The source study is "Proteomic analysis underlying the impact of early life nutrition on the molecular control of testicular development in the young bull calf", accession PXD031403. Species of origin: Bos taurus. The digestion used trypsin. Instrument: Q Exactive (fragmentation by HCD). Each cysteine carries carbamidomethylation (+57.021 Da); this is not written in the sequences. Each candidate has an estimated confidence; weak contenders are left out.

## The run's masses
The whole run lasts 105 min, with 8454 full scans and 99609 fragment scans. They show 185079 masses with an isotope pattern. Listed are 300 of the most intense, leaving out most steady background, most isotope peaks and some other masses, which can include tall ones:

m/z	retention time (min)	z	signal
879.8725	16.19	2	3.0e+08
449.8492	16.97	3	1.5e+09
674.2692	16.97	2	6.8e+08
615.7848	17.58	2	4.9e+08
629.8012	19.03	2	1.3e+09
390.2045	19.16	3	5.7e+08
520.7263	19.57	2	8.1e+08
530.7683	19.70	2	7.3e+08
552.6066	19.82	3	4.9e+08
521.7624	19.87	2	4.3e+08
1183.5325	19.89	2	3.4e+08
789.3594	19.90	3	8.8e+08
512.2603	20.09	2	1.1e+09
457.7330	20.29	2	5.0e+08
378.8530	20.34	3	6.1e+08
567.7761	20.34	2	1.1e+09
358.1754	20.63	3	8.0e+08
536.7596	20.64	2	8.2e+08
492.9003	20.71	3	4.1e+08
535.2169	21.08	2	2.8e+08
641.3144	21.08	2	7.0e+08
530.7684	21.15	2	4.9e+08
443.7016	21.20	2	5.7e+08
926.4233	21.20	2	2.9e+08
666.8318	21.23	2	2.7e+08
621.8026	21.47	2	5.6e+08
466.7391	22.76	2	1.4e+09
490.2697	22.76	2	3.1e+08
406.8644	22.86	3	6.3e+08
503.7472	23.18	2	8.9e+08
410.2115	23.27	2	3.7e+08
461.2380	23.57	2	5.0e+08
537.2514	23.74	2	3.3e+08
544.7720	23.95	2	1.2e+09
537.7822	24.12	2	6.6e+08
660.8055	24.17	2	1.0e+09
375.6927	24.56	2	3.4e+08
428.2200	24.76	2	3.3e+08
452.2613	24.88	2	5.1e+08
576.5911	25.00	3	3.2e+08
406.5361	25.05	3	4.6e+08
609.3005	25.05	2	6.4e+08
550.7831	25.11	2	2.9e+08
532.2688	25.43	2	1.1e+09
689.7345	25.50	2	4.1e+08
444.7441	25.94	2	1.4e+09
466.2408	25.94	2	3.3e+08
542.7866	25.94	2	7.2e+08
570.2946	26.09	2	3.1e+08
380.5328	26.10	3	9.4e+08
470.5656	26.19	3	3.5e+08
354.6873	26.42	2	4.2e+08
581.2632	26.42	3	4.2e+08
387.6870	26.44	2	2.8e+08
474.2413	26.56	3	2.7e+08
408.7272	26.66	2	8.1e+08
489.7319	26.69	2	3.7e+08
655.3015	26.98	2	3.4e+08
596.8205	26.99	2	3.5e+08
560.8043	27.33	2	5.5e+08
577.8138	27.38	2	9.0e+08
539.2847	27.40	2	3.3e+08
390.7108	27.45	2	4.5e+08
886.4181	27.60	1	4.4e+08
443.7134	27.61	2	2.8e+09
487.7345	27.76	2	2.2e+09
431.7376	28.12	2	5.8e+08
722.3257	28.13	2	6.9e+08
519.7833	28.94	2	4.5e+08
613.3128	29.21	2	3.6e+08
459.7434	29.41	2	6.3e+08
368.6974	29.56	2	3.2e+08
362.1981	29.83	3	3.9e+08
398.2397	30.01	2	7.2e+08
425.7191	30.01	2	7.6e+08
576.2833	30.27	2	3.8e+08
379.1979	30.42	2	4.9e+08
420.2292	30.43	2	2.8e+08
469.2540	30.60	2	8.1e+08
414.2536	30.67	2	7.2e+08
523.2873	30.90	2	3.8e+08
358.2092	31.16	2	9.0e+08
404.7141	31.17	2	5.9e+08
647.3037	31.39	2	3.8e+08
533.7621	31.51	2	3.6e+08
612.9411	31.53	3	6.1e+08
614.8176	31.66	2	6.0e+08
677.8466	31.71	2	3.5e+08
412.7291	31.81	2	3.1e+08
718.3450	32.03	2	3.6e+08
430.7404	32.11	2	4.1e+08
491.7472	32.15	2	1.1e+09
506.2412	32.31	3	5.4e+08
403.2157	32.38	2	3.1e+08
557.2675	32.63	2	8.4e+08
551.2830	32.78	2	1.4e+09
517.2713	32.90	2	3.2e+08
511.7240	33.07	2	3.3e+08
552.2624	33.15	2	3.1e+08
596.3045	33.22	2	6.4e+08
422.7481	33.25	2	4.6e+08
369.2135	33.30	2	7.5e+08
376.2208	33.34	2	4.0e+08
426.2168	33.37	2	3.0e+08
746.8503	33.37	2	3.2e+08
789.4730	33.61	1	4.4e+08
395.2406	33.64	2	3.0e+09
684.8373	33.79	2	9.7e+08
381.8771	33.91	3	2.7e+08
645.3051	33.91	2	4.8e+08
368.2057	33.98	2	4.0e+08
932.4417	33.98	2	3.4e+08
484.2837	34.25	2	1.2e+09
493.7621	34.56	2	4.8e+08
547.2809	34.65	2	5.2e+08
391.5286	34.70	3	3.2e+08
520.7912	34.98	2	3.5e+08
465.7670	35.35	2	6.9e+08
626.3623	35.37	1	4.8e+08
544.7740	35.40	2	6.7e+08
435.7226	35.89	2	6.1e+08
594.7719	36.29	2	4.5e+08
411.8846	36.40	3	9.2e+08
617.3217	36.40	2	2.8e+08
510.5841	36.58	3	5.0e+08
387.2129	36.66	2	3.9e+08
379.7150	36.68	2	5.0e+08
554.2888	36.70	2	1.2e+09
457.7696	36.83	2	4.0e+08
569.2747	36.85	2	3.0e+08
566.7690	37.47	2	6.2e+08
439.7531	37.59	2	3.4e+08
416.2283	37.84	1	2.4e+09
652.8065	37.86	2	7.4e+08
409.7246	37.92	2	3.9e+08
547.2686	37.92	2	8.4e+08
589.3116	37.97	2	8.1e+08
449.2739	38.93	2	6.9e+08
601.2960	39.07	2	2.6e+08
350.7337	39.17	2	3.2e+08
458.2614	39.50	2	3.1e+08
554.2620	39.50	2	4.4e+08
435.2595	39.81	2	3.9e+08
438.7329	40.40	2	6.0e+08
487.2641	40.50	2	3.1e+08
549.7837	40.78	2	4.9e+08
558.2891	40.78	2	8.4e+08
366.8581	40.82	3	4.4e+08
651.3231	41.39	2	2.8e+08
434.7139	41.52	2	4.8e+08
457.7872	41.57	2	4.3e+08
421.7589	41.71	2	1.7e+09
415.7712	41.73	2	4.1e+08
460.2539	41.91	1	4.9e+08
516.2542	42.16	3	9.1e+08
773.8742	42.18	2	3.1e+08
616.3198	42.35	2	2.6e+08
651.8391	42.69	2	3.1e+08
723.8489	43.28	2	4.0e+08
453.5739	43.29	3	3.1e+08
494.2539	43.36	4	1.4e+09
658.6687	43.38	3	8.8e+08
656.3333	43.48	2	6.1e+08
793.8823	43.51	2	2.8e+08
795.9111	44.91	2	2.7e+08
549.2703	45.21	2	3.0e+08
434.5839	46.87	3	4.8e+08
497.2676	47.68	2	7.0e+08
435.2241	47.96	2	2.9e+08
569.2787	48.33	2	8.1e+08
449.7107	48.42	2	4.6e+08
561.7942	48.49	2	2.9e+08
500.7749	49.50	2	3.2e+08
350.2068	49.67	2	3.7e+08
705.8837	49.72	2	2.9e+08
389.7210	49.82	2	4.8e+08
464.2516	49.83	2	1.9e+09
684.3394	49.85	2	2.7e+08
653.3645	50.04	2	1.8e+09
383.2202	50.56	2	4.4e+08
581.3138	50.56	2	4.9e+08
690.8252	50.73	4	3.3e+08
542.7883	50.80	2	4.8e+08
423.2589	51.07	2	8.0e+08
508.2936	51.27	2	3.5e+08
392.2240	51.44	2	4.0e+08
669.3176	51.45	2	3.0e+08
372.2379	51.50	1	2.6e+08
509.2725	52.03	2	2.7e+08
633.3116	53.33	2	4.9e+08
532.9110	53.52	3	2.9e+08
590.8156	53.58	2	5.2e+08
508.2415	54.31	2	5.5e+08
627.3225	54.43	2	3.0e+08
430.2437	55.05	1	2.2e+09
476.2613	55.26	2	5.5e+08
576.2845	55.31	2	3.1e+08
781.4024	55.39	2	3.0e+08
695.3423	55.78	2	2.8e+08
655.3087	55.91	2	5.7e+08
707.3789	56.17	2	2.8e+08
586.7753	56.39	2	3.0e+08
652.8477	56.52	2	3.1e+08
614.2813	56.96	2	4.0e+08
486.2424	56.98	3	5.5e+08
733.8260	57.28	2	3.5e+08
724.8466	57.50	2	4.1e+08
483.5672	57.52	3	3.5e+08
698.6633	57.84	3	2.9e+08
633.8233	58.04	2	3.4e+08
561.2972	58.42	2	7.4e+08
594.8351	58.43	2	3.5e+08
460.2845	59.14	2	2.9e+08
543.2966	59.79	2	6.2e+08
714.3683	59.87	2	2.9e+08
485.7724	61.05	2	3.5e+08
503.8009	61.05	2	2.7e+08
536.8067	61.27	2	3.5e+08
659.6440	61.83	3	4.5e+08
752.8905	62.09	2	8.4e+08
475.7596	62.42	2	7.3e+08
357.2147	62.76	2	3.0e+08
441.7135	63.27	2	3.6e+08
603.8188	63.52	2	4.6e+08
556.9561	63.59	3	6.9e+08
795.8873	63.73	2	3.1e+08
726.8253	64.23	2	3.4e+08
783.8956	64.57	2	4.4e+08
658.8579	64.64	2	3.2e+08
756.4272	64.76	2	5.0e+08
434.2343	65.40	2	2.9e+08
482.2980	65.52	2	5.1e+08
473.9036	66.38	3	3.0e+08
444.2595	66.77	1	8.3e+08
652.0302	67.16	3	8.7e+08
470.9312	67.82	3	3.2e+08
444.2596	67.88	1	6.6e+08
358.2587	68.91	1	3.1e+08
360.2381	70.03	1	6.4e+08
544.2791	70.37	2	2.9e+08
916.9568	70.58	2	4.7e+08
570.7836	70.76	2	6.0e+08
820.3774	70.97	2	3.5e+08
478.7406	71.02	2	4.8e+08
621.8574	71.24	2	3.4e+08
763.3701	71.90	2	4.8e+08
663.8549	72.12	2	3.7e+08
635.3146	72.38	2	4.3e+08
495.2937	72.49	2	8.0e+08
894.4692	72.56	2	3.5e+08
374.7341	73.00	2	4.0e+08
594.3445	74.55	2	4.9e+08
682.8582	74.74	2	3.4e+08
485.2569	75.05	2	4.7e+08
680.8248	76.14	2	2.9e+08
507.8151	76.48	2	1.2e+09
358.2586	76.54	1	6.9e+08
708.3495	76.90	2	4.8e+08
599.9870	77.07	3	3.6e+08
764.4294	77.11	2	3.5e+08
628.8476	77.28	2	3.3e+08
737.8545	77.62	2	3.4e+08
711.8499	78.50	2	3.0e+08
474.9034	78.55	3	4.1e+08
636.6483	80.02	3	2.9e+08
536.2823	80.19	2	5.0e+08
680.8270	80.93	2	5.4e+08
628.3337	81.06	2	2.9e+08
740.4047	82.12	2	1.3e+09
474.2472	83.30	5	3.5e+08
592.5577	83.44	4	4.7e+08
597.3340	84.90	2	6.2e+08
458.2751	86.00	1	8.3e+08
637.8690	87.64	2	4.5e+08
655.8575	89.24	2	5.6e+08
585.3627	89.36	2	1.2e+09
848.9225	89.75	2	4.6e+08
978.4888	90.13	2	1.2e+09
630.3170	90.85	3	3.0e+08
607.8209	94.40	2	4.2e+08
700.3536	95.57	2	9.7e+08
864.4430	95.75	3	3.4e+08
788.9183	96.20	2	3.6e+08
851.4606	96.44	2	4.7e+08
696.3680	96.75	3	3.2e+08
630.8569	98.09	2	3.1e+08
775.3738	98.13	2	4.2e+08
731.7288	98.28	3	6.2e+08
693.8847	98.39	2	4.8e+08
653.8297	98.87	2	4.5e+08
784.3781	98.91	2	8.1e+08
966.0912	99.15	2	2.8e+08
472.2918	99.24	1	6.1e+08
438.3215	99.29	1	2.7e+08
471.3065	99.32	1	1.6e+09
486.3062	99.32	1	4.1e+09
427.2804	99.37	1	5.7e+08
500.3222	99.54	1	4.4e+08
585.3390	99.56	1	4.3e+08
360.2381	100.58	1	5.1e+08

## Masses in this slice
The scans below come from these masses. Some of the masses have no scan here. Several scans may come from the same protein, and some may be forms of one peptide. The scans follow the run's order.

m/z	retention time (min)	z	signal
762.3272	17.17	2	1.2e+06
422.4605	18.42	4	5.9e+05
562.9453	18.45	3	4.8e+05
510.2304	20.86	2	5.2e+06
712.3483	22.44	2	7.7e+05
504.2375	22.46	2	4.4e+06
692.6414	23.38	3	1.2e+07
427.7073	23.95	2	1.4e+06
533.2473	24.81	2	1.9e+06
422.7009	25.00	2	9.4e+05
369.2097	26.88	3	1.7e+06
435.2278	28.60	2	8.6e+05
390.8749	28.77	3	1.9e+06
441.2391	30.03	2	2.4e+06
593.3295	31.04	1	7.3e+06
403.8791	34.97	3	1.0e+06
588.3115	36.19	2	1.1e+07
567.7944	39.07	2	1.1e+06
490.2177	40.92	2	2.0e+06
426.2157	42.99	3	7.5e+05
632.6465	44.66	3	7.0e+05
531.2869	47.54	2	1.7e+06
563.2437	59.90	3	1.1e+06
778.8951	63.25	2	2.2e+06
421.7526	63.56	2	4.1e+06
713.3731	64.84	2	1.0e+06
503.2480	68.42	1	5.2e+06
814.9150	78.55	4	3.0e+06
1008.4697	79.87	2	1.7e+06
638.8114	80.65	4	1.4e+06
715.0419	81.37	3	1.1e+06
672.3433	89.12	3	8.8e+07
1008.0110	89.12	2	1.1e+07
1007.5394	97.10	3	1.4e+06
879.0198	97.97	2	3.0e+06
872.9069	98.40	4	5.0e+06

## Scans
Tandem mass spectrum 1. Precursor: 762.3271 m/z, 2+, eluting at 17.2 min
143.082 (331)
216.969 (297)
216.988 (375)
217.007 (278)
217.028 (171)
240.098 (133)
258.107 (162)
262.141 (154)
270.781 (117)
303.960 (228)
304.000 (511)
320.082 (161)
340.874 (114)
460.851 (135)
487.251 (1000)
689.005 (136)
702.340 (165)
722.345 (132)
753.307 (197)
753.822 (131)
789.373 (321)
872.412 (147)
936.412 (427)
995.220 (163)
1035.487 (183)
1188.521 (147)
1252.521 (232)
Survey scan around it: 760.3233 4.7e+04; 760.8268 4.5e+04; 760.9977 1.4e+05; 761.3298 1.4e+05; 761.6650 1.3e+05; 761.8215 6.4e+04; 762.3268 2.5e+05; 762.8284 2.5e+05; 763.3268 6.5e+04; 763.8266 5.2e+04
Sequence: AAEGCVM[Oxidation]SSQPQDK - confident, 99%
Protein: Transforming growth factor beta receptor type 3 (TGFBR3, A0A3Q1M0W4)
What each peak is: 143.082 is b2, 240.098 is int(AEG-H2O), 258.107 is int(AEG), 262.141 is y2, 487.251 is y4, 702.340 is y6, 753.822 is prec-NH3++, 789.373 is y7, 872.412 is y8-CH4SO, 936.412 is y8, 1035.487 is y9, 1252.521 is y11

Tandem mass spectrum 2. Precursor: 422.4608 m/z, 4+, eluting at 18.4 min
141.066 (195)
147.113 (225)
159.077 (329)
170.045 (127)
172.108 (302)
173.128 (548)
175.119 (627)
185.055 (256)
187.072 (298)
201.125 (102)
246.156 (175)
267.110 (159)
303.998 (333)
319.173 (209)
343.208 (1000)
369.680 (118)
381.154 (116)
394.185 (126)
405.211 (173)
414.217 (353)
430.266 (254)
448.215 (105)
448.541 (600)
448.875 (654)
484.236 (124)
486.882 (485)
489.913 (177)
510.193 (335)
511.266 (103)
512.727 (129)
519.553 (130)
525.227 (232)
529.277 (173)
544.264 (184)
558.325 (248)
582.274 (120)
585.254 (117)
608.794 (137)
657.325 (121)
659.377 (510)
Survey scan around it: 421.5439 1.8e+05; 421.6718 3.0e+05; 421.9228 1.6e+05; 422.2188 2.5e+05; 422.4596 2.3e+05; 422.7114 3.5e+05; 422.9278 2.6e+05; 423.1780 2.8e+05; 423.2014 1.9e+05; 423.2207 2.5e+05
Sequence: DQHEPSKPPAAGEPAR - probable, 90%
Protein: Coiled-coil domain-containing protein 86 (CCDC86, Q2TBX7)
What each peak is: 172.108 is y3++, 175.119 is y1, 246.156 is y2, 343.208 is y3, 381.154 is b3, 448.875 is b13+++, 510.193 is b4, 511.266 is y5-H2O, 529.277 is y5, 544.264 is b10++

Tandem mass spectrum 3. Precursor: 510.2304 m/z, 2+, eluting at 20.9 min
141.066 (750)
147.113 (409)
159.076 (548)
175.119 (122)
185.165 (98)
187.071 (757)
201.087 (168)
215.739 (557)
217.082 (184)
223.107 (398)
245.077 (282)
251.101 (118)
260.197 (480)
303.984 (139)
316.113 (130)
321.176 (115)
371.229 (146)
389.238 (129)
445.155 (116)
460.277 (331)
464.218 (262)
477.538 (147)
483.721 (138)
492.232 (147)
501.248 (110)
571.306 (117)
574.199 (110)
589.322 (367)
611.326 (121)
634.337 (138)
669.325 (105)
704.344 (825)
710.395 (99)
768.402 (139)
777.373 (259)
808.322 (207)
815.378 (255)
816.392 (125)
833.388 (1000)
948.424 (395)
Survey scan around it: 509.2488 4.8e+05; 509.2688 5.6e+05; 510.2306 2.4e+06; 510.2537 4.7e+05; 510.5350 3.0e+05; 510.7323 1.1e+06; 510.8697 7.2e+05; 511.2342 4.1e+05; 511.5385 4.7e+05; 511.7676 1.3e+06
Sequence: ADEDEAELK - confident, 99%
Protein: Charged multivesicular body protein 4a (CHMP4A, A2VDY3)
What each peak is: 147.113 is y1, 159.076 is a2, 187.071 is b2, 201.087 is int(EA), 217.082 is int(DE-CO), 245.077 is int(DE), 260.197 is y2, 316.113 is b3, 371.229 is y3-H2O, 389.238 is y3, 445.155 is int(EDEA), 460.277 is y4, 571.306 is y5-H2O, 589.322 is y5, 704.344 is y6, 815.378 is y7-H2O, 833.388 is y7, 948.424 is y8

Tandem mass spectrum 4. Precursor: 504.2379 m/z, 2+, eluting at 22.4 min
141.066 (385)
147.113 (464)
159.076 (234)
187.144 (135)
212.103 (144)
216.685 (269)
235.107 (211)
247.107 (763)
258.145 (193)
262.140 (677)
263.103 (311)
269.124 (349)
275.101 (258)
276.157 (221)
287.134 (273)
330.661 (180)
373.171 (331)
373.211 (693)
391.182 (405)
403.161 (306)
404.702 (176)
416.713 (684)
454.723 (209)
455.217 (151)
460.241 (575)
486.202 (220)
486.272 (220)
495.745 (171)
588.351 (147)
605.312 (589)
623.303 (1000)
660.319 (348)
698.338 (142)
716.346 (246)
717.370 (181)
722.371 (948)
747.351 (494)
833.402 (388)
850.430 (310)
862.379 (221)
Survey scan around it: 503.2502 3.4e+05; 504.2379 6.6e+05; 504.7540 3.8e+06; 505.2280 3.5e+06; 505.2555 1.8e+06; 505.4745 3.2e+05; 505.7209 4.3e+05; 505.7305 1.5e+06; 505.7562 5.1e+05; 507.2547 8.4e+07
Sequence: unassigned
Part of the spectrum fits: GTQVYSPEK (2+, m/z 504.75): 147.113 is y1, 159.076 is b2, 276.157 is y2, 287.134 is b3, 373.211 is y3, 460.241 is y4, 623.303 is y5, 722.371 is y6, 850.430 is y7

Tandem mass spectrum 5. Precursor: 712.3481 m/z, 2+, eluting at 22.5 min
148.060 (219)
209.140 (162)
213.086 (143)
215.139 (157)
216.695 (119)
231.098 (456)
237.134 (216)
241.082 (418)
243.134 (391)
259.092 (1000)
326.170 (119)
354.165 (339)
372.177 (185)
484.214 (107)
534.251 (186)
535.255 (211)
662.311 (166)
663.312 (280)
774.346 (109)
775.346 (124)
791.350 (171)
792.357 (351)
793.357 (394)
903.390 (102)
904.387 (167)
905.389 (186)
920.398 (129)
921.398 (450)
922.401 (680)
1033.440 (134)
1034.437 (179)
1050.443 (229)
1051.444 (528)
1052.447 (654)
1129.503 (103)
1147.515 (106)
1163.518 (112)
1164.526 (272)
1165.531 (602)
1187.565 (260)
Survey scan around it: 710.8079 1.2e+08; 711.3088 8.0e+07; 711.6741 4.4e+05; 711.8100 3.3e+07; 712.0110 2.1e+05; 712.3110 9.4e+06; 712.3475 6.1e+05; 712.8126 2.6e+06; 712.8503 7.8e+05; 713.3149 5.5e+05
Sequence: HVEAQQAEENIR - possible, 60%
Protein: Solute carrier family 12 member 7 (SLC12A7, A0AAA9TXG0), if the peptide is right
What each peak is: 209.140 is a2, 237.134 is b2, 1187.565 is y10

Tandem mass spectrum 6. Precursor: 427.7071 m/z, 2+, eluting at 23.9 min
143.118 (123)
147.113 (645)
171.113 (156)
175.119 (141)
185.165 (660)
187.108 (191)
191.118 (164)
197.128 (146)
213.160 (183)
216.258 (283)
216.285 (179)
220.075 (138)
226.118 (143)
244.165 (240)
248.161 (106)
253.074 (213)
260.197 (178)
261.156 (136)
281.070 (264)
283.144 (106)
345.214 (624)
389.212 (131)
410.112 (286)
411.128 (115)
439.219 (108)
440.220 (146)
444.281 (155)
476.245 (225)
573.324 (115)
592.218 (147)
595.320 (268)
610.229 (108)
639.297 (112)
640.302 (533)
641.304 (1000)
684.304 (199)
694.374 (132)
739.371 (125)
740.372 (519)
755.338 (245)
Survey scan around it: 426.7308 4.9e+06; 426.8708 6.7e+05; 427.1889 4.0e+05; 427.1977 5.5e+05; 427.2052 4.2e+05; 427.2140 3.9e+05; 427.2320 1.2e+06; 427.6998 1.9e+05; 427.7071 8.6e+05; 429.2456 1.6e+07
Sequence: CSYVPTK - likely, 80%
What each peak is: 147.113 is y1, 220.075 is a2, 248.161 is y2, 345.214 is y3, 411.128 is b3, 444.281 is y4, 694.374 is y6

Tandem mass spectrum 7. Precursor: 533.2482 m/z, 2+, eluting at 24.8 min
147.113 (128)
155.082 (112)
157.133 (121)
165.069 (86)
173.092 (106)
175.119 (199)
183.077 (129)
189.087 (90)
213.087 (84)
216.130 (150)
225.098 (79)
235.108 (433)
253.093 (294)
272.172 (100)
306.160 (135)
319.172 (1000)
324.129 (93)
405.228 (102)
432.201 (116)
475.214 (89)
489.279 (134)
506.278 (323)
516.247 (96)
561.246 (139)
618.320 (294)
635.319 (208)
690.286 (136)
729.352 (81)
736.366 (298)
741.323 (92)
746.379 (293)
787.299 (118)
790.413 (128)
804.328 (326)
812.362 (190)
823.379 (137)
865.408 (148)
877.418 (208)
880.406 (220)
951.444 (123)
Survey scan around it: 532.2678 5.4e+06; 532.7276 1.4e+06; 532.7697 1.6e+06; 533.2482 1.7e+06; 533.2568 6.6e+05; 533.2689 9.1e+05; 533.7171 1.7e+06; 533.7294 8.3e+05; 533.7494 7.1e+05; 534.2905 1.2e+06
Sequence: EAETETVMR - confident, 99%
Protein: Mitochondrial transcription rescue factor 1 (MTRES1, F6PVN0)
What each peak is: 173.092 is a2, 175.119 is y1, 183.077 is b2-H2O, 306.160 is y2, 405.228 is y3, 506.278 is y4, 635.319 is y5, 736.366 is y6, 865.408 is y7
Another precursor seems to contribute: DFNEECPR (2+, m/z 533.72): 272.172 is y2, 432.201 is y3, 561.246 is y4, 690.286 is y5, 804.328 is y6

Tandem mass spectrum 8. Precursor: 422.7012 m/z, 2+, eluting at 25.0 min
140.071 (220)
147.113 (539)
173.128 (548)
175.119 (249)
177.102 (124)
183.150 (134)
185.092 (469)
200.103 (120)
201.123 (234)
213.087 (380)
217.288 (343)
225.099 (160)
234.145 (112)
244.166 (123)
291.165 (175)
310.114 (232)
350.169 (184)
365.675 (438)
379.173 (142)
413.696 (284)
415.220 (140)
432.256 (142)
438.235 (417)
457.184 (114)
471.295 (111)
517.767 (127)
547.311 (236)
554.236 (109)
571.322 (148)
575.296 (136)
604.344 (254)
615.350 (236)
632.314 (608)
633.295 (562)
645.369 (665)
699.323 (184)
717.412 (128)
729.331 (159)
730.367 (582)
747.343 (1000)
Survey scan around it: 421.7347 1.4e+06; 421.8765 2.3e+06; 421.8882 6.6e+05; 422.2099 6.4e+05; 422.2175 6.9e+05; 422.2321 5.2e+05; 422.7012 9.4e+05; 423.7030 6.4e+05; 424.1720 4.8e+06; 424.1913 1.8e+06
Sequence: PDGHFGSK - confident, 99%
Protein: NPL4 homolog, ubiquitin recognition factor (NPLOC4, F1N7U2)
What each peak is: 147.113 is y1, 185.092 is a2, 213.087 is b2, 234.145 is y2, 291.165 is y3, 310.114 is int(DGH), 413.696 is prec-H2O++, 438.235 is y4, 457.184 is int(DGHF), 554.236 is b5, 575.296 is y5, 632.314 is y6, 729.331 is y7-H2O, 747.343 is y7

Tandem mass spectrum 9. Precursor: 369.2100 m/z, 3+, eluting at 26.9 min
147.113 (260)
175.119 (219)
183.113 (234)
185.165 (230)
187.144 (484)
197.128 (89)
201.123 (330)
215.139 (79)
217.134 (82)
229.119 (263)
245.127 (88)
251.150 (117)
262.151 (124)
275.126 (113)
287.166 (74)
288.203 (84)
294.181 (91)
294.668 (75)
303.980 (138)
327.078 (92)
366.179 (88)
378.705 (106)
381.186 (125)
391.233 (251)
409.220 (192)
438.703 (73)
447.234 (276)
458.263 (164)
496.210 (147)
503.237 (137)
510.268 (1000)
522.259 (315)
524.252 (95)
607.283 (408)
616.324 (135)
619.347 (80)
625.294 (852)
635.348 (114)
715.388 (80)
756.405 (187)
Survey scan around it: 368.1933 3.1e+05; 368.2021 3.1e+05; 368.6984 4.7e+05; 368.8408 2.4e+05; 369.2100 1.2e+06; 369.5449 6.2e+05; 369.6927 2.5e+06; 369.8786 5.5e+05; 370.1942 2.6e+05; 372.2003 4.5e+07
Sequence: VIHHEVPFK - confident, 99%
Protein: Transforming growth factor beta receptor type 3 (TGFBR3, A0A3Q1M0W4)
What each peak is: 147.113 is y1, 185.165 is a2, 294.181 is y2, 366.179 is int(HEV), 378.705 is y6++, 391.233 is y3, 447.234 is y7++, 503.237 is int(HHEV), 616.324 is b5, 619.347 is y5, 715.388 is b6, 756.405 is y6

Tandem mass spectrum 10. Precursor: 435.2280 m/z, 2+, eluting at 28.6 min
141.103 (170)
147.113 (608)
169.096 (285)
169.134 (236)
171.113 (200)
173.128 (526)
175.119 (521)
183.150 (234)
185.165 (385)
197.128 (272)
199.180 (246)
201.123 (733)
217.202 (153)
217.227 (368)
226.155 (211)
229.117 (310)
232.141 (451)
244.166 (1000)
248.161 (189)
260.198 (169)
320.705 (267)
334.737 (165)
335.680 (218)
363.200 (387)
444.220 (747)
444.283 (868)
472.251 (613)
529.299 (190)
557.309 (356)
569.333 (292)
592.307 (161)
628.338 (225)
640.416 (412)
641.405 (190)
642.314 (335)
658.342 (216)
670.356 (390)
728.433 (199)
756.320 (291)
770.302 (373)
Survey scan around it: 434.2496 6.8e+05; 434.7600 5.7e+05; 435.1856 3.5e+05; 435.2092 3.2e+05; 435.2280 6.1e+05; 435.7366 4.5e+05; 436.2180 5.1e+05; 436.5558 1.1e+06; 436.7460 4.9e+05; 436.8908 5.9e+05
Sequence: SGPALPDGR - confident, 99%
Protein: Multifunctional protein CAD (CAD, F1MVC0)
What each peak is: 175.119 is y1, 232.141 is y2, 363.200 is y7++, 444.220 is y4, 557.309 is y5, 628.338 is y6

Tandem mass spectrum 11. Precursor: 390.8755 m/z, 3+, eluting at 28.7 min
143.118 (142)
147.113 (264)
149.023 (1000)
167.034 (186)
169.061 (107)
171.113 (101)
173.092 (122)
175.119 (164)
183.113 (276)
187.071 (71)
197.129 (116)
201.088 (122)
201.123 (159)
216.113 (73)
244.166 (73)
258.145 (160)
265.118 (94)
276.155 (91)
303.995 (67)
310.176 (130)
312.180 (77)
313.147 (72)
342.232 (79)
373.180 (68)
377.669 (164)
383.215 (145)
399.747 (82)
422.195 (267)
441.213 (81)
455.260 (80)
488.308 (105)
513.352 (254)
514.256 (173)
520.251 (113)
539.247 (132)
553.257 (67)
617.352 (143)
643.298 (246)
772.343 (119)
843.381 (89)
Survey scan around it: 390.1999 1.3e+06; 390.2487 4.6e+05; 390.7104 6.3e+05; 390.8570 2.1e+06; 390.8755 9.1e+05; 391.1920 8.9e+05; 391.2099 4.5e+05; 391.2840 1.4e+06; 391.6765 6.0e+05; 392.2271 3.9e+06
Sequence: EGGEDGILRPK - confident, 99%
Protein: Transforming growth factor beta receptor type 3 (TGFBR3, A0A3Q1M0W4)
What each peak is: 147.113 is y1, 169.061 is b2-H2O, 187.071 is b2, 244.166 is y2, 342.232 is y6++, 399.747 is y7++, 455.260 is y8-H2O++, 513.352 is y4
Another precursor seems to contribute: EVVAEEMAHR (3+, m/z 390.86): 175.119 is y1, 312.180 is y2, 383.215 is y3, 514.256 is y4, 643.298 is y5, 772.343 is y6, 843.381 is y7

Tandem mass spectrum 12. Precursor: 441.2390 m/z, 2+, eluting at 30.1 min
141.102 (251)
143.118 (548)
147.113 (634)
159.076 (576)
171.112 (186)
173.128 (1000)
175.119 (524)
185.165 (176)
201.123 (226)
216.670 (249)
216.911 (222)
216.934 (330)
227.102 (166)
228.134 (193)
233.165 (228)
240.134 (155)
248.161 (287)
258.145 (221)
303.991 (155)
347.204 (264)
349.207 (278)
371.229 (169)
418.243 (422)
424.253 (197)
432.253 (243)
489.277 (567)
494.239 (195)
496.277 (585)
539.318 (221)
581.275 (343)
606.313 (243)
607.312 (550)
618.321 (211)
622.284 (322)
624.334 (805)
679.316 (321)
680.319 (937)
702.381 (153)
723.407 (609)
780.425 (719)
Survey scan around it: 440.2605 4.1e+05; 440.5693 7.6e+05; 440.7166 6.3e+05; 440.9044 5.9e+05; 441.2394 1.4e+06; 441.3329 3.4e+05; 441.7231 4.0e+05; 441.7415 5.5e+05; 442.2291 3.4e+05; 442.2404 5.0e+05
Sequence: TGVQFTTK - confident, 99%
Protein: Signal transducer and activator of transcription 3 (STAT3, P61635)
What each peak is: 147.113 is y1, 159.076 is b2, 240.134 is b3-H2O, 248.161 is y2, 258.145 is b3, 349.207 is y3, 496.277 is y4, 607.312 is y5-NH3, 624.334 is y5, 723.407 is y6, 780.425 is y7
Another precursor seems to contribute: KLAPEYEAAATR (3+, m/z 440.57): 175.119 is y1, 347.204 is y3, 418.243 is y4, 489.277 is y5, 539.318 is b5, 618.321 is y6, 702.381 is b6

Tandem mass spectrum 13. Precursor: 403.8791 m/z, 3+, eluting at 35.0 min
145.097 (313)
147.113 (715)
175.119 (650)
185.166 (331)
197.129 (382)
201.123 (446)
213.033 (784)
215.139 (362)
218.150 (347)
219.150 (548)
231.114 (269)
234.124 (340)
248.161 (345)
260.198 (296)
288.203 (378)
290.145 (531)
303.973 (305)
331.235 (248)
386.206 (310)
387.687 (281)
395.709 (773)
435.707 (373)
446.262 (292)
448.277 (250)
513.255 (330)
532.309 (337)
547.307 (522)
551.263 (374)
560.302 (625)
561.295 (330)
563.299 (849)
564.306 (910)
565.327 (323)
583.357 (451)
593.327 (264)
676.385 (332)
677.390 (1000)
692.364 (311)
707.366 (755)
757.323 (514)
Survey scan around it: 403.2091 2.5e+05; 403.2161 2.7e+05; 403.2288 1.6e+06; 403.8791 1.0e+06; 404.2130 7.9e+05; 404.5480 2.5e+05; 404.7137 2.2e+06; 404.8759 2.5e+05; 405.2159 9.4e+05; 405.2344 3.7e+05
Sequence: unassigned

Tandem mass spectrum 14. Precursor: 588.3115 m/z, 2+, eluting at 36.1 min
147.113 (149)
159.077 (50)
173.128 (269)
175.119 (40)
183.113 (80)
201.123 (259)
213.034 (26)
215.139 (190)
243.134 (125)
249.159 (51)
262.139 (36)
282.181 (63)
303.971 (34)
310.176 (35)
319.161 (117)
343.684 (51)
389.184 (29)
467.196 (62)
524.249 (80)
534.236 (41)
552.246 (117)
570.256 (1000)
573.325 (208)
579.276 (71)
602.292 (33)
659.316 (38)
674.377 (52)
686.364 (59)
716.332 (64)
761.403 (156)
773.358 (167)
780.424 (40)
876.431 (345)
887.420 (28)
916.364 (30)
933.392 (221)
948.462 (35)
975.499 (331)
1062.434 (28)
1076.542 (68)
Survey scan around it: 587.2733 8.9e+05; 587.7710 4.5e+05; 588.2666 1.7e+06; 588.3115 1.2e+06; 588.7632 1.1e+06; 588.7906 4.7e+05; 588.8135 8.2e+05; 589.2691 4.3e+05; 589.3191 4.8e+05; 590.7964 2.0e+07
Sequence: VTVDSTPSLEK - confident, 99%
Protein: Microtubule associated protein 7 (MAP7, A0AAF6DLK6)
What each peak is: 147.113 is y1, 173.128 is a2, 183.113 is b2-H2O, 201.123 is b2, 215.139 is int(LE-CO), 243.134 is int(LE), 282.181 is b3-H2O, 573.325 is y5, 674.377 is y6, 761.403 is y7, 876.431 is y8, 975.499 is y9, 1076.542 is y10

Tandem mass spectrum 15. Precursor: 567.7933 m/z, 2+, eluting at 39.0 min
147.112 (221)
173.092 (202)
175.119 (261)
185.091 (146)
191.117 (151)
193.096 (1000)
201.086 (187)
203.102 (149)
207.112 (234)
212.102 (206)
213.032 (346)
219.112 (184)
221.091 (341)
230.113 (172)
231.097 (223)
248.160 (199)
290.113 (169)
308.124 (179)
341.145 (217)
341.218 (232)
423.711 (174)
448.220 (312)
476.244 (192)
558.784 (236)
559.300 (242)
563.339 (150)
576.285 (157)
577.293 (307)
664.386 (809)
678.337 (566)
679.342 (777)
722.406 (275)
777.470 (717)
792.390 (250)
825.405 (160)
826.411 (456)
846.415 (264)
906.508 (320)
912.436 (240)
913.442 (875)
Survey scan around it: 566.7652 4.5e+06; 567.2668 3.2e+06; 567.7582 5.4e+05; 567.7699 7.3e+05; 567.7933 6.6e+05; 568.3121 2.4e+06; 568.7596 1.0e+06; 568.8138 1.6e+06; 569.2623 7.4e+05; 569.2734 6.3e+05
Sequence: QTLGDNIM[Oxidation]VK - probable, 90%
Protein: Signal peptide peptidase like 2A (SPPL2A, A0A3Q1M238)
What each peak is: 147.112 is y1, 212.102 is b2-H2O, 230.113 is b2, 558.784 is prec-H2O++, 792.390 is y7
Another precursor seems to contribute: GYSFTTTAER (2+, m/z 566.77): 175.119 is y1, 221.091 is b2, 308.124 is b3, 476.244 is y4, 577.293 is y5, 678.337 is y6, 825.405 is y7, 912.436 is y8

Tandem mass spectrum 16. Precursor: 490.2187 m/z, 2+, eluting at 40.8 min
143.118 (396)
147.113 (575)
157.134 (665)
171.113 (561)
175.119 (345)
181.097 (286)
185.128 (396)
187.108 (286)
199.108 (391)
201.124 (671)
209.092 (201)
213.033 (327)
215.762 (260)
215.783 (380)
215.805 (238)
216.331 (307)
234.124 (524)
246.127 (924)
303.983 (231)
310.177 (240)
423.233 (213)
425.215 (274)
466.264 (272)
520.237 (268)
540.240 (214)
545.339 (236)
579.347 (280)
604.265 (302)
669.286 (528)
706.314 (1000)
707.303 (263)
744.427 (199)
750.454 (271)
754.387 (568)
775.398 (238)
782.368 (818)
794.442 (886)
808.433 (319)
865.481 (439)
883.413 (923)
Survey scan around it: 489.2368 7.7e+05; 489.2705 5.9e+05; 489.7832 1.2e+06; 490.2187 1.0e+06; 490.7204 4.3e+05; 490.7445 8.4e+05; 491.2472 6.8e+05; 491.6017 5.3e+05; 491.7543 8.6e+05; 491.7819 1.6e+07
Sequence: CLWEESR - probable, 95%
Protein: Signal transducer and activator of transcription 3 (STAT3, P61635)
What each peak is: 175.119 is y1, 246.127 is a2, 520.237 is y4, 706.314 is y5

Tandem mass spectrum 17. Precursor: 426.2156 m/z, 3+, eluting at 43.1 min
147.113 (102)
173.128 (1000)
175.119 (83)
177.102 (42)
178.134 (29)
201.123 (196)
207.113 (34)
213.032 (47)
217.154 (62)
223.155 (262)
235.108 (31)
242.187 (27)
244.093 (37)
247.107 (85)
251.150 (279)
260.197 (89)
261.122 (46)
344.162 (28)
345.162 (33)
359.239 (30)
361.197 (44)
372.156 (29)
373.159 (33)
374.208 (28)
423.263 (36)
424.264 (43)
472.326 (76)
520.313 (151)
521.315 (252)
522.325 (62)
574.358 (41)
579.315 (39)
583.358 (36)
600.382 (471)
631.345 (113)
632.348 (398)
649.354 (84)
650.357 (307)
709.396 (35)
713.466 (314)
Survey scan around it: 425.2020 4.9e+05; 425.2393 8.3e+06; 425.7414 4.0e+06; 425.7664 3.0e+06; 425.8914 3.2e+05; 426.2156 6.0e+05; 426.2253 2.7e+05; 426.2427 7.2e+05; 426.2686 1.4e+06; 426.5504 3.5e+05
Sequence: FSGFEASHGPIK - probable, 90%
Protein: Receptor-type tyrosine-protein phosphatase eta (PTPRJ, A0A3Q1M6K1)
What each peak is: 147.113 is y1, 207.113 is a2, 235.108 is b2, 242.187 is y2-H2O, 260.197 is y2, 709.396 is y7

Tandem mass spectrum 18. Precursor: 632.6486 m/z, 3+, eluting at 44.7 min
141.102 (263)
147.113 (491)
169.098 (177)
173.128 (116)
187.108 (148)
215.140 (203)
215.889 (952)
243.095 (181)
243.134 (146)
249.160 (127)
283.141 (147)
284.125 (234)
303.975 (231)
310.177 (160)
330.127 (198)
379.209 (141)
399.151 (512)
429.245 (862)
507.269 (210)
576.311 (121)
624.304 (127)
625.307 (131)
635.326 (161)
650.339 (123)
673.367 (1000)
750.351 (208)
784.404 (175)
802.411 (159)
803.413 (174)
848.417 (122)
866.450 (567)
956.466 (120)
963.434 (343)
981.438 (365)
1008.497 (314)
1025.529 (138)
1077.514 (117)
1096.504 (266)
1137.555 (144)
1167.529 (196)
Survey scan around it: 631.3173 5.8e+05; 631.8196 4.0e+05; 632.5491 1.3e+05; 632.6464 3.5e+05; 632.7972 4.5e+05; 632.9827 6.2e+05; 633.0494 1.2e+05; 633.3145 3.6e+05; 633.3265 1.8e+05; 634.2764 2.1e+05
Sequence: HQLQQDSGSLEPFPGQK - confident, 99%
Protein: Coiled-coil domain-containing protein 86 (CCDC86, Q2TBX7)
What each peak is: 147.113 is y1, 215.140 is int(LE-CO), 243.134 is int(LE), 283.141 is int(PGQ), 379.209 is b3, 429.245 is y4, 507.269 is b4, 576.311 is y5, 635.326 is b5, 673.367 is y6, 750.351 is b6, 784.404 is y7-H2O, 802.411 is y7, 963.434 is b9-H2O, 981.438 is b9

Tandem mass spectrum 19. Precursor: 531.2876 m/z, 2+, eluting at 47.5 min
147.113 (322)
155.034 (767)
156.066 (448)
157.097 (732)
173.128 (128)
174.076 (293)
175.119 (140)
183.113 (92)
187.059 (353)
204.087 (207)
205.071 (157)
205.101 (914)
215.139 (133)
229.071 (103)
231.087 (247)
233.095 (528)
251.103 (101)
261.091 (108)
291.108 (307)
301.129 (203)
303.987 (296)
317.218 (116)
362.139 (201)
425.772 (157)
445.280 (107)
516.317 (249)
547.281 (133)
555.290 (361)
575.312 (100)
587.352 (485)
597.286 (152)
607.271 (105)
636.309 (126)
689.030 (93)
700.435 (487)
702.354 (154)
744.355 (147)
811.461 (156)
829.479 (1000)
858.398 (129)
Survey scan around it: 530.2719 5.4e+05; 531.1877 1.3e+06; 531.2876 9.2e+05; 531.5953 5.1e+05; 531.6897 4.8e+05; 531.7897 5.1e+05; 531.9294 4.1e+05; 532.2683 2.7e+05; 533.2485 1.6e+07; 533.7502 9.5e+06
Sequence: TMELAAQGLK - confident, 99%
Protein: Charged multivesicular body protein 4a (CHMP4A, A2VDY3)
What each peak is: 147.113 is y1, 205.101 is a2, 233.095 is b2, 261.091 is int(ME), 317.218 is y3, 362.139 is b3, 445.280 is y4, 516.317 is y5, 587.352 is y6, 700.435 is y7, 811.461 is y8-H2O, 829.479 is y8
Another precursor seems to contribute: KHPDASVNFSEFSK (3+, m/z 531.59): 597.286 is y5, 636.309 is b6, 744.355 is y6, 858.398 is y7

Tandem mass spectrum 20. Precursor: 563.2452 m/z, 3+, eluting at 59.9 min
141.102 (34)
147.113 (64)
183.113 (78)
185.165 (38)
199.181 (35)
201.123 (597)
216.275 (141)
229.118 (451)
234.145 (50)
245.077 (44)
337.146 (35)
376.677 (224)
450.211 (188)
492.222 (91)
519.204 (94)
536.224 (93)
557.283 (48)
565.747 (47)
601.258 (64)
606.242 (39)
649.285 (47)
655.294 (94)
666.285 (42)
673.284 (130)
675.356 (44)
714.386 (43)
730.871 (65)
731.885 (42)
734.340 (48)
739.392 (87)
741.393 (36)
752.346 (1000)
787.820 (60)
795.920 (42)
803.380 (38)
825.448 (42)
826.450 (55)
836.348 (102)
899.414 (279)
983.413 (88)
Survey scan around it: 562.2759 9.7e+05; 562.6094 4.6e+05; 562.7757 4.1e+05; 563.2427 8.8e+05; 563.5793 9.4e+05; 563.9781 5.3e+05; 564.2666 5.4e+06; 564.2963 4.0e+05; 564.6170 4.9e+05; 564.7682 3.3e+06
Sequence: LDEEAFFYHSNCR - confident, 99%
Protein: Thymocyte nuclear protein 1 (THYN1, A0AAA9TG00)
What each peak is: 201.123 is a2, 229.118 is b2, 337.146 is y5++, 536.224 is y4, 565.747 is y8++, 601.258 is y9++, 673.284 is y5, 787.820 is y12++, 836.348 is y6, 983.413 is y7

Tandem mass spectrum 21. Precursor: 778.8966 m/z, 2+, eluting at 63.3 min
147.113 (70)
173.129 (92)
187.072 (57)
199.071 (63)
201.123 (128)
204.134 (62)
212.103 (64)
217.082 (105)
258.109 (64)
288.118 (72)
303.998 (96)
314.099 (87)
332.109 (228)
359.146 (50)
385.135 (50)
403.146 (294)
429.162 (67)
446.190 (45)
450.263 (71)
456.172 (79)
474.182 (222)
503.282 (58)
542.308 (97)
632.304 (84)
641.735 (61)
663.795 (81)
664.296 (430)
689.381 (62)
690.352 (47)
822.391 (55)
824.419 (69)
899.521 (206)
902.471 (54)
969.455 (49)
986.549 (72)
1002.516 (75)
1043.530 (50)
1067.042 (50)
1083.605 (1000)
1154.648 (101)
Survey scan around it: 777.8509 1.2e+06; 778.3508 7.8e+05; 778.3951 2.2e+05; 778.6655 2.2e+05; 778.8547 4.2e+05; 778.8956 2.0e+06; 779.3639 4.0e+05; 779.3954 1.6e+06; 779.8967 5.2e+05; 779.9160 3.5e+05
Sequence: DTDAAPSPLSVQDLK - confident, 99%
Protein: SURP and G-patch domain-containing protein 1 (SUGP1, A4FV64)
What each peak is: 147.113 is y1, 173.129 is int(LS-CO), 187.072 is int(DA), 199.071 is b2-H2O, 201.123 is int(LS), 217.082 is b2, 258.109 is int(DAA), 288.118 is int(TDA), 314.099 is b3-H2O, 332.109 is b3, 385.135 is b4-H2O, 403.146 is b4, 446.190 is a5, 450.263 is y8++, 456.172 is b5-H2O, 474.182 is b5, 503.282 is y4, 542.308 is y10++, 689.381 is y6, 899.521 is y8, 986.549 is y9, 1083.605 is y10, 1154.648 is y11

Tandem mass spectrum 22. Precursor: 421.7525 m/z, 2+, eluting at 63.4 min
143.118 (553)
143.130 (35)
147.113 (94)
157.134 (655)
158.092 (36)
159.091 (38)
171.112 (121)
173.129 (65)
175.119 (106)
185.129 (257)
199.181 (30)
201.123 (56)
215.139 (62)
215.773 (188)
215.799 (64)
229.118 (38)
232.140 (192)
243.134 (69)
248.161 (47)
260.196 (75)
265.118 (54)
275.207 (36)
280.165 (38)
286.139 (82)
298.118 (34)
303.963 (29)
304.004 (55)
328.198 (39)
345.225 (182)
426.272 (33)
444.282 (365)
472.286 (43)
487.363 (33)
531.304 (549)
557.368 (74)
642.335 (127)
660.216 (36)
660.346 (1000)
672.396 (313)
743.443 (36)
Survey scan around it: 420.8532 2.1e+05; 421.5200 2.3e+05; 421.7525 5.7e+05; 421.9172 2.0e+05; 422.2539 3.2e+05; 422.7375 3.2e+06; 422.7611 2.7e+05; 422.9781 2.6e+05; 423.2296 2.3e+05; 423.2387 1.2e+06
Sequence: GLDIPSIK - confident, 99%
Protein: RNA helicase (DDX42, A0ABI0NXS3)
What each peak is: 143.118 is a2, 147.113 is y1, 171.112 is b2, 260.196 is y2, 286.139 is b3, 426.272 is y4-H2O, 444.282 is y4, 557.368 is y5, 672.396 is y6

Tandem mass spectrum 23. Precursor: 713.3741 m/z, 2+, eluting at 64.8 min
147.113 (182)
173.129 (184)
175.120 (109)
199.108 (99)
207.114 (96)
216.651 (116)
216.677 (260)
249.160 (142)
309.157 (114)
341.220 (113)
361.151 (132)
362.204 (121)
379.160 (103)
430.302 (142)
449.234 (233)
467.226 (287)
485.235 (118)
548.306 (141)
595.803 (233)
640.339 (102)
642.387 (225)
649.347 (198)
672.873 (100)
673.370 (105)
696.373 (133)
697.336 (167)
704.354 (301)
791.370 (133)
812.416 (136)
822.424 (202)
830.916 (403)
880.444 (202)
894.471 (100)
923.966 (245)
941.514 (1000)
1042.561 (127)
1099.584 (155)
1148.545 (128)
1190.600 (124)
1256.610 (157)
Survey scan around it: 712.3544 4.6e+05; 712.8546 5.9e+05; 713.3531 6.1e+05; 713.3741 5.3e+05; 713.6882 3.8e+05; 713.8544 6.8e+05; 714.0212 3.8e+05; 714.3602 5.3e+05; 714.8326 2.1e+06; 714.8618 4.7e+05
Sequence: AGPTGTPMAPDLGLK - confident, 99%
Protein: SURP and G-patch domain-containing protein 1 (SUGP1, A4FV64)
What each peak is: 147.113 is y1, 309.157 is b4-H2O, 430.302 is y4, 467.226 is b6-H2O, 485.235 is b6, 640.339 is y13-H2O++, 642.387 is y6, 649.347 is y13++, 941.514 is y9, 1042.561 is y10, 1099.584 is y11, 1148.545 is b13-H2O
Another precursor seems to contribute: GAYSVGPLHSDLEYTVSSQK (3+, m/z 713.35): 362.204 is y3, 379.160 is b4, 449.234 is y4, 548.306 is y5, 812.416 is y7, 1256.610 is y11

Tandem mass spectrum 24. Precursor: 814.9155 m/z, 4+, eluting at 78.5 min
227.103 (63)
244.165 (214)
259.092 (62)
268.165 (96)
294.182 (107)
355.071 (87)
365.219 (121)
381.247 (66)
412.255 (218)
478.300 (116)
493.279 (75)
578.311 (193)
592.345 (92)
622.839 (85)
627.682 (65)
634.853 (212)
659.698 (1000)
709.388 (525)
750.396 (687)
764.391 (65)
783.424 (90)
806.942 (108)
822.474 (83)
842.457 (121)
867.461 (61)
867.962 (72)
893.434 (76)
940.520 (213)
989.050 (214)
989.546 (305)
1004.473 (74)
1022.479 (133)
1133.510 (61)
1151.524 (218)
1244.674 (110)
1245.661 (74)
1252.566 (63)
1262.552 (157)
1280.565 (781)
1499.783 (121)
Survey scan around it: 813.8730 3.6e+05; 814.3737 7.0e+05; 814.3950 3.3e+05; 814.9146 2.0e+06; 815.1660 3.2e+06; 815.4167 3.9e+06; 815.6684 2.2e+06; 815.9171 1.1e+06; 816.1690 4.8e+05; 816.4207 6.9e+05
Sequence: ELLHVGDEEEEPPVALPSAPSTHLPAEPAPK - confident, 99%
Protein: Charged multivesicular body protein 4a (CHMP4A, A2VDY3)
What each peak is: 227.103 is int(EP), 244.165 is y2, 259.092 is int(EE), 268.165 is int(PVA), 294.182 is int(PPV), 365.219 is int(PPVA), 381.247 is int(PVAL), 412.255 is y4, 478.300 is int(PPVAL), 493.279 is b4, 592.345 is b5, 622.839 is y12++, 659.698 is y20+++, 709.388 is y7, 750.396 is y15++, 764.391 is b7, 806.942 is y16++, 822.474 is y8, 842.457 is y17++, 893.434 is b8, 940.520 is y19++, 989.050 is y20++, 989.546 is y20++ isotope, 1004.473 is b9-H2O, 1022.479 is b9, 1133.510 is b10-H2O, 1151.524 is b10, 1244.674 is y12, 1252.566 is a11, 1262.552 is b11-H2O, 1280.565 is b11, 1499.783 is y15

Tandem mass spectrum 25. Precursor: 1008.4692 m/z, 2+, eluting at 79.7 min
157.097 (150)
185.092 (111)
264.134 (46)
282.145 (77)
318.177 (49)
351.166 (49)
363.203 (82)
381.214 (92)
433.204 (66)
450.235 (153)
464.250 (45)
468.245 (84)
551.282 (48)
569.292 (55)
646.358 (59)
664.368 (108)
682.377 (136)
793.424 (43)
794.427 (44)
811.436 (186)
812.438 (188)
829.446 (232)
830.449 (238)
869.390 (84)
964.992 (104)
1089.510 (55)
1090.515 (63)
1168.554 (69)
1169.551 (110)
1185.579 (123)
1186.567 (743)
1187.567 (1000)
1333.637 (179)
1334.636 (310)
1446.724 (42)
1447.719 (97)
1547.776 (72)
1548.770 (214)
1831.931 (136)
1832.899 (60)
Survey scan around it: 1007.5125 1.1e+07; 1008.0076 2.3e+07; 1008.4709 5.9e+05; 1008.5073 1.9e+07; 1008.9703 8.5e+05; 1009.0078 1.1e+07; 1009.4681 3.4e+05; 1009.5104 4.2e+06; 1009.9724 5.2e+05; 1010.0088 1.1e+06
Sequence: TPVSEDSGEALSSYWLM[Oxidation]K - possible, 60%
Protein: Thymocyte nuclear protein 1 (THYN1, A0AAA9TG00), if the peptide is right
What each peak is: no assignments
Another precursor seems to contribute: SPPSVTLFPPSTEELNGNK (2+, m/z 1007.51): 185.092 is b2, 282.145 is b3, 318.177 is y3, 468.245 is b5, 569.292 is b6, 682.377 is b7, 829.446 is b8, 1185.579 is y11

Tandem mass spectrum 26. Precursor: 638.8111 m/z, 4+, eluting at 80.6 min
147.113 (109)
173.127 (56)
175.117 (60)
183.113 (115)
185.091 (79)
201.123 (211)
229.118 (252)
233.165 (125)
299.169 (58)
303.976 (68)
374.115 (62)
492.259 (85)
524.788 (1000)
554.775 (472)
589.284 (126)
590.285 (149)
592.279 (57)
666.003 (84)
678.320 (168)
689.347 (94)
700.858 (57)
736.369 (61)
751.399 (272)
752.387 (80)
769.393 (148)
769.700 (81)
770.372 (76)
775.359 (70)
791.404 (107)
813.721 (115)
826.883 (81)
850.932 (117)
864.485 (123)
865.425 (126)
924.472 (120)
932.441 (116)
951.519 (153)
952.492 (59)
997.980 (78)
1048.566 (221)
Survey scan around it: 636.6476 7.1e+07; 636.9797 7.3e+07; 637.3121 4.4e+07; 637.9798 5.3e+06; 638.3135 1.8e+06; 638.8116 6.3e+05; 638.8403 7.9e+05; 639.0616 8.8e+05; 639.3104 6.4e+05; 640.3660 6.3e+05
Against scan 20, this peptide measures about 864.50 Da heavier. Shared peaks include scan 20's b2. Shifted by that mass, divided by the ion's charge: scan 20's y5++ to 769.393 (y14++ here), y8++ to 997.980 (y17++ here).
Sequence: LDEEAFFYHSNCREPGIAGLVK - probable, 90%
Protein: Thymocyte nuclear protein 1 (THYN1, A0AAA9TG00)
What each peak is: 147.113 is y1, 201.123 is a2, 229.118 is b2, 299.169 is int(GIAG), 689.347 is y18+++, 700.858 is y13++, 769.393 is y14++, 769.700 is b20+++, 813.721 is y21+++, 850.932 is y15++, 924.472 is y16++, 997.980 is y17++
Another precursor seems to contribute: LDPSIFESLQK (2+, m/z 638.84): 751.399 is y6, 864.485 is y7, 951.519 is y8, 1048.566 is y9

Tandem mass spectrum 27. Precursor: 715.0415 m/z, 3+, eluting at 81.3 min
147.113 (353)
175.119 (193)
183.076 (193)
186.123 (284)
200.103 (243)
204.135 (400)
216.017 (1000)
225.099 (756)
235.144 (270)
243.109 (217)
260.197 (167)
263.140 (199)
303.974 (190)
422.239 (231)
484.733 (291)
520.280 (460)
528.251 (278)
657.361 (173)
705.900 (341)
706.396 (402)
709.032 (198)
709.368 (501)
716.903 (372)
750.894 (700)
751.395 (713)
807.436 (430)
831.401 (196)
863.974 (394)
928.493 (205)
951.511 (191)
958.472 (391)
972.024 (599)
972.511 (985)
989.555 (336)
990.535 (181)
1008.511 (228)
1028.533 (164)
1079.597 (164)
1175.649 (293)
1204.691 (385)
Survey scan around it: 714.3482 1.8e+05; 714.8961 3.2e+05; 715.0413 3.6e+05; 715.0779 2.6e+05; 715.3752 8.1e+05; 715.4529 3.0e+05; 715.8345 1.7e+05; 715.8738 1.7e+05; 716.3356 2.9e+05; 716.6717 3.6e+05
Sequence: KVCINSEHSVDTLLETLGK - probable, 90%
Protein: Copper transport protein ATOX1 (ATOX1, Q3T0E0)
What each peak is: 147.113 is y1, 186.123 is y2-H2O, 204.135 is y2, 484.733 is b8++, 528.251 is b9++, 709.032 is prec-H2O+++, 709.368 is prec-NH3+++, 831.401 is b7, 958.472 is y17++, 989.555 is y9, 1175.649 is y11

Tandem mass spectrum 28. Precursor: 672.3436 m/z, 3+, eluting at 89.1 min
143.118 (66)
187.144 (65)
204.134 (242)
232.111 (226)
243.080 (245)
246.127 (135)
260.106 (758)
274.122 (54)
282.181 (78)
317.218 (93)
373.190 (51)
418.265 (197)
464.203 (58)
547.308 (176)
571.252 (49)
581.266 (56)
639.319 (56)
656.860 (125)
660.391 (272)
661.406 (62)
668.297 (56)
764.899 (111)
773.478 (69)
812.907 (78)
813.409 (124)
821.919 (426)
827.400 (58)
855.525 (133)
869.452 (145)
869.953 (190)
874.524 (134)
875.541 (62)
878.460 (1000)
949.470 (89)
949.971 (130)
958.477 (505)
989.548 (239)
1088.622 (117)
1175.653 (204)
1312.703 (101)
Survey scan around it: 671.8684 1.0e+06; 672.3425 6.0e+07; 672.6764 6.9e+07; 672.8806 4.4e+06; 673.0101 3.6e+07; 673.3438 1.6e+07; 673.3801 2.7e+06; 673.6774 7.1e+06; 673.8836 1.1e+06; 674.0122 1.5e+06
Against scan 27, the neutral mass is about 128.09 Da lighter. The peaks in common include scan 27's y2, y9, y11 and y17++. Moved by the same mass, divided by the ion's charge: scan 27's b9++ to 464.203 (b8++ here).
Sequence: VCINSEHSVDTLLETLGK - confident, 99%
Protein: Copper transport protein ATOX1 (ATOX1, Q3T0E0)
What each peak is: 204.134 is y2, 232.111 is a2, 246.127 is int(CI-CO), 260.106 is b2, 274.122 is int(CI), 317.218 is y3, 373.190 is b3, 418.265 is y4, 464.203 is b8++, 547.308 is y5, 571.252 is b10++, 639.319 is y17+++, 656.860 is y12++, 660.391 is y6, 764.899 is y14++, 773.478 is y7, 812.907 is y15-H2O++, 813.409 is y15-NH3++, 821.919 is y15++, 869.452 is y16-H2O++, 869.953 is y16-NH3++, 874.524 is y8, 878.460 is y16++, 949.470 is y17-H2O++, 949.971 is y17-H2O++ isotope, 958.477 is y17++, 989.548 is y9, 1088.622 is y10, 1175.653 is y11, 1312.703 is y12

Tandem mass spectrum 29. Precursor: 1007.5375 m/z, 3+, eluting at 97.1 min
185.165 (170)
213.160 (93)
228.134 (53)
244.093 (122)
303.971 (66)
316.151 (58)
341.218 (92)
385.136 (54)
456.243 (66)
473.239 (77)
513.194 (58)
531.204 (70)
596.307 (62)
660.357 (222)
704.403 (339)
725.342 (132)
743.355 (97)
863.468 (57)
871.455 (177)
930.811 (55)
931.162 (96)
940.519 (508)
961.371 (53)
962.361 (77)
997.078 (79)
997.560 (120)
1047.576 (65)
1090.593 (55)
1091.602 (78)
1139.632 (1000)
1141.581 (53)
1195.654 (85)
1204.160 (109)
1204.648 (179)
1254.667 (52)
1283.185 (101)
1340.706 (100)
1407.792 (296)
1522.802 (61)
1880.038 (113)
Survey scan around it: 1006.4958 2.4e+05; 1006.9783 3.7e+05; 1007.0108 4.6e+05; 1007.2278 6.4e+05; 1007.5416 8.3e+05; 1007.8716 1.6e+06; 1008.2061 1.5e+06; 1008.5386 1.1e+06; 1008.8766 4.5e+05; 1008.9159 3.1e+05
Sequence: LVQDGTEPSTLPFLDPNARPLVPEVSTK - probable, 90%
Protein: Multifunctional protein CAD (CAD, F1MVC0)
What each peak is: 185.165 is a2, 213.160 is b2, 228.134 is int(VQ), 244.093 is int(QD), 316.151 is int(EVS), 341.218 is b3, 456.243 is b4, 473.239 is int(PFLD), 596.307 is b6-H2O, 660.357 is y6, 704.403 is y13++, 725.342 is b7-H2O, 743.355 is b7, 940.519 is y17++, 997.078 is y18++, 1047.576 is y19++, 1139.632 is y21++, 1141.581 is b11, 1195.654 is y22-NH3++, 1204.160 is y22++, 1254.667 is y23++, 1283.185 is y24++, 1340.706 is y25++, 1407.792 is y13, 1522.802 is y14, 1880.038 is y17

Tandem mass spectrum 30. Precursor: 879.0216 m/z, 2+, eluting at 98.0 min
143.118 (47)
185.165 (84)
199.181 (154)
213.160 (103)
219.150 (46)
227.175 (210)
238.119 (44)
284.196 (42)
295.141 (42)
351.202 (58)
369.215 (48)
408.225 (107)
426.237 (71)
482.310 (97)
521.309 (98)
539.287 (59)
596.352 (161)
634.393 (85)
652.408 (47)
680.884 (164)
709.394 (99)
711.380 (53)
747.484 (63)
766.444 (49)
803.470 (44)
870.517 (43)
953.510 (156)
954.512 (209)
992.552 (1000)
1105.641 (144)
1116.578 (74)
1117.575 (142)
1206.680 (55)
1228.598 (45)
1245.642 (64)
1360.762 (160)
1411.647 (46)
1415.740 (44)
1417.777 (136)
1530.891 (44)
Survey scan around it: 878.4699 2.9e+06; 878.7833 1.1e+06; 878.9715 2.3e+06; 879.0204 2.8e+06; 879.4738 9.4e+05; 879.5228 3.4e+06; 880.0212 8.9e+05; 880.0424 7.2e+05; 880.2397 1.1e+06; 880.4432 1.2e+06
Sequence: ILLGPGTLPALDNPPIR - confident, 99%
Protein: Transforming growth factor beta receptor type 3 (TGFBR3, A0A3Q1M0W4)
What each peak is: 199.181 is a2, 227.175 is b2, 284.196 is int(LLG), 369.215 is int(PGTL), 482.310 is y4, 596.352 is y5, 634.393 is b7-H2O, 652.408 is b7, 680.884 is y13++, 709.394 is y14++, 711.380 is y6, 747.484 is b8-H2O, 992.552 is y9, 1105.641 is y10, 1206.680 is y11, 1360.762 is y13, 1417.777 is y14
Another precursor seems to contribute: VLEGLQYPFAVTSFGK (2+, m/z 878.47): 213.160 is b2, 351.202 is y3, 539.287 is y5, 953.510 is y9, 1116.578 is y10

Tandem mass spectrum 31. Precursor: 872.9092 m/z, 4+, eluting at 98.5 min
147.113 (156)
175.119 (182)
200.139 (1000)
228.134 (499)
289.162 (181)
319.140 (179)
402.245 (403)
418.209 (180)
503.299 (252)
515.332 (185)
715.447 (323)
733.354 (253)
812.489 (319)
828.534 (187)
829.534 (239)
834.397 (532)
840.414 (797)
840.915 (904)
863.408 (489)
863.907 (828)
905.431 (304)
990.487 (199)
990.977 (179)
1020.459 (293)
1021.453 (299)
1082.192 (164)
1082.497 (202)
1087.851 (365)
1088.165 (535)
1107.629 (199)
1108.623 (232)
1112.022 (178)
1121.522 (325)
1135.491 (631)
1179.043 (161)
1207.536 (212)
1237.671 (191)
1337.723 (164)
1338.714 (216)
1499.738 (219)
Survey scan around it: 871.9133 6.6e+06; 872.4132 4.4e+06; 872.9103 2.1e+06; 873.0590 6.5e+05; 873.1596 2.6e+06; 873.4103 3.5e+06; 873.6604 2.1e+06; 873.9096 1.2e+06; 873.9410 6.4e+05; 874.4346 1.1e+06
Sequence: NLSQILSDREEIAHNMQCTLDDATDDWGIK - probable, 90%
Protein: STOM protein (STOM, A8E4P3)
What each peak is: 147.113 is y1, 200.139 is a2, 228.134 is b2, 503.299 is y4, 733.354 is y6, 834.397 is y7, 905.431 is y8, 990.487 is b17++, 1020.459 is y9, 1112.022 is b19-H2O++, 1135.491 is y10

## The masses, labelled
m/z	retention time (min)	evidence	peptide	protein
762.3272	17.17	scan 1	AAEGCVM[Oxidation]SSQPQDK	TGFBR3
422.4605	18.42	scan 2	DQHEPSKPPAAGEPAR	CCDC86
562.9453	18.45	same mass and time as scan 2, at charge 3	DQHEPSKPPAAGEPAR	CCDC86
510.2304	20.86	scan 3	ADEDEAELK	CHMP4A
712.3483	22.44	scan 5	HVEAQQAEENIR (uncertain)	SLC12A7, if the peptide is right
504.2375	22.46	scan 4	unlabelled	-
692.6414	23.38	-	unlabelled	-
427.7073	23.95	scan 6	CSYVPTK (uncertain)	-
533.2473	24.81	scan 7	EAETETVMR	MTRES1
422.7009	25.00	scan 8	PDGHFGSK	NPLOC4
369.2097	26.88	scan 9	VIHHEVPFK	TGFBR3
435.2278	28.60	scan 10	SGPALPDGR	CAD
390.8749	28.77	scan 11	EGGEDGILRPK	TGFBR3
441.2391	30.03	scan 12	TGVQFTTK	STAT3
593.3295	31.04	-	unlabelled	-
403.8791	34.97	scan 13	unlabelled	-
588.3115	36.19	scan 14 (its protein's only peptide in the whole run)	VTVDSTPSLEK	MAP7 (rests on one peptide)
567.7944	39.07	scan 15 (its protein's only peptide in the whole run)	QTLGDNIM[Oxidation]VK	SPPL2A (rests on one peptide)
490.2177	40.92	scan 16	CLWEESR	STAT3
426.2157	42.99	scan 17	FSGFEASHGPIK	PTPRJ
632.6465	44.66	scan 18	HQLQQDSGSLEPFPGQK	CCDC86
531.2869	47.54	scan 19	TMELAAQGLK	CHMP4A
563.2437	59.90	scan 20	LDEEAFFYHSNCR	THYN1
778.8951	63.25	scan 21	DTDAAPSPLSVQDLK	SUGP1
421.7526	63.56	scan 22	GLDIPSIK	DDX42
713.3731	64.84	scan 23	AGPTGTPMAPDLGLK	SUGP1
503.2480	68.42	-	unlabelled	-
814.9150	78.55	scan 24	ELLHVGDEEEEPPVALPSAPSTHLPAEPAPK	CHMP4A
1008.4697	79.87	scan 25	TPVSEDSGEALSSYWLM[Oxidation]K (uncertain)	THYN1, if the peptide is right
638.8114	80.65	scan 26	LDEEAFFYHSNCREPGIAGLVK	THYN1
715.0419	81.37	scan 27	KVCINSEHSVDTLLETLGK	ATOX1
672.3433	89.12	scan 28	VCINSEHSVDTLLETLGK	ATOX1
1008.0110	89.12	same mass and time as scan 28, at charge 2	VCINSEHSVDTLLETLGK	ATOX1
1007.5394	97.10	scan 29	LVQDGTEPSTLPFLDPNARPLVPEVSTK	CAD
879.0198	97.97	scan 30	ILLGPGTLPALDNPPIR	TGFBR3
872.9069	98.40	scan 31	NLSQILSDREEIAHNMQCTLDDATDDWGIK	STOM

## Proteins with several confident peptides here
- Scans 1, 9, 11 and 30: 4 peptides of Transforming growth factor beta receptor type 3 (TGFBR3, A0A3Q1M0W4). These scans cover residues 230-243, 388-404, 427-437 and 765-773 of its 862 residues.
- Scans 2 and 18: 2 peptides of Coiled-coil domain-containing protein 86 (CCDC86, Q2TBX7). These scans cover residues 147-163 and 186-201 of its 354 residues.
- Scans 3, 19 and 24: 3 peptides of Charged multivesicular body protein 4a (CHMP4A, A2VDY3). These scans cover residues 105-114 and 176-215 of its 222 residues.
- Scans 10 and 29: 2 peptides of Multifunctional protein CAD (CAD, F1MVC0). These scans cover residues 138-165 and 1840-1848 of its 2225 residues.
- Scans 12 and 16: 2 peptides of Signal transducer and activator of transcription 3 (STAT3, P61635). These scans cover residues 108-114 and 341-348 of its 770 residues.
- Scans 20 and 26: 2 peptides of Thymocyte nuclear protein 1 (THYN1, A0AAA9TG00). These scans cover residues 108-129 of its 226 residues. Scan 25 may belong here too.
- Scans 21 and 23: 2 peptides of SURP and G-patch domain-containing protein 1 (SUGP1, A4FV64). These scans cover residues 311-325 and 395-409 of its 635 residues.
- Scans 27 and 28: 2 peptides of Copper transport protein ATOX1 (ATOX1, Q3T0E0). These scans cover residues 39-57 of its 68 residues.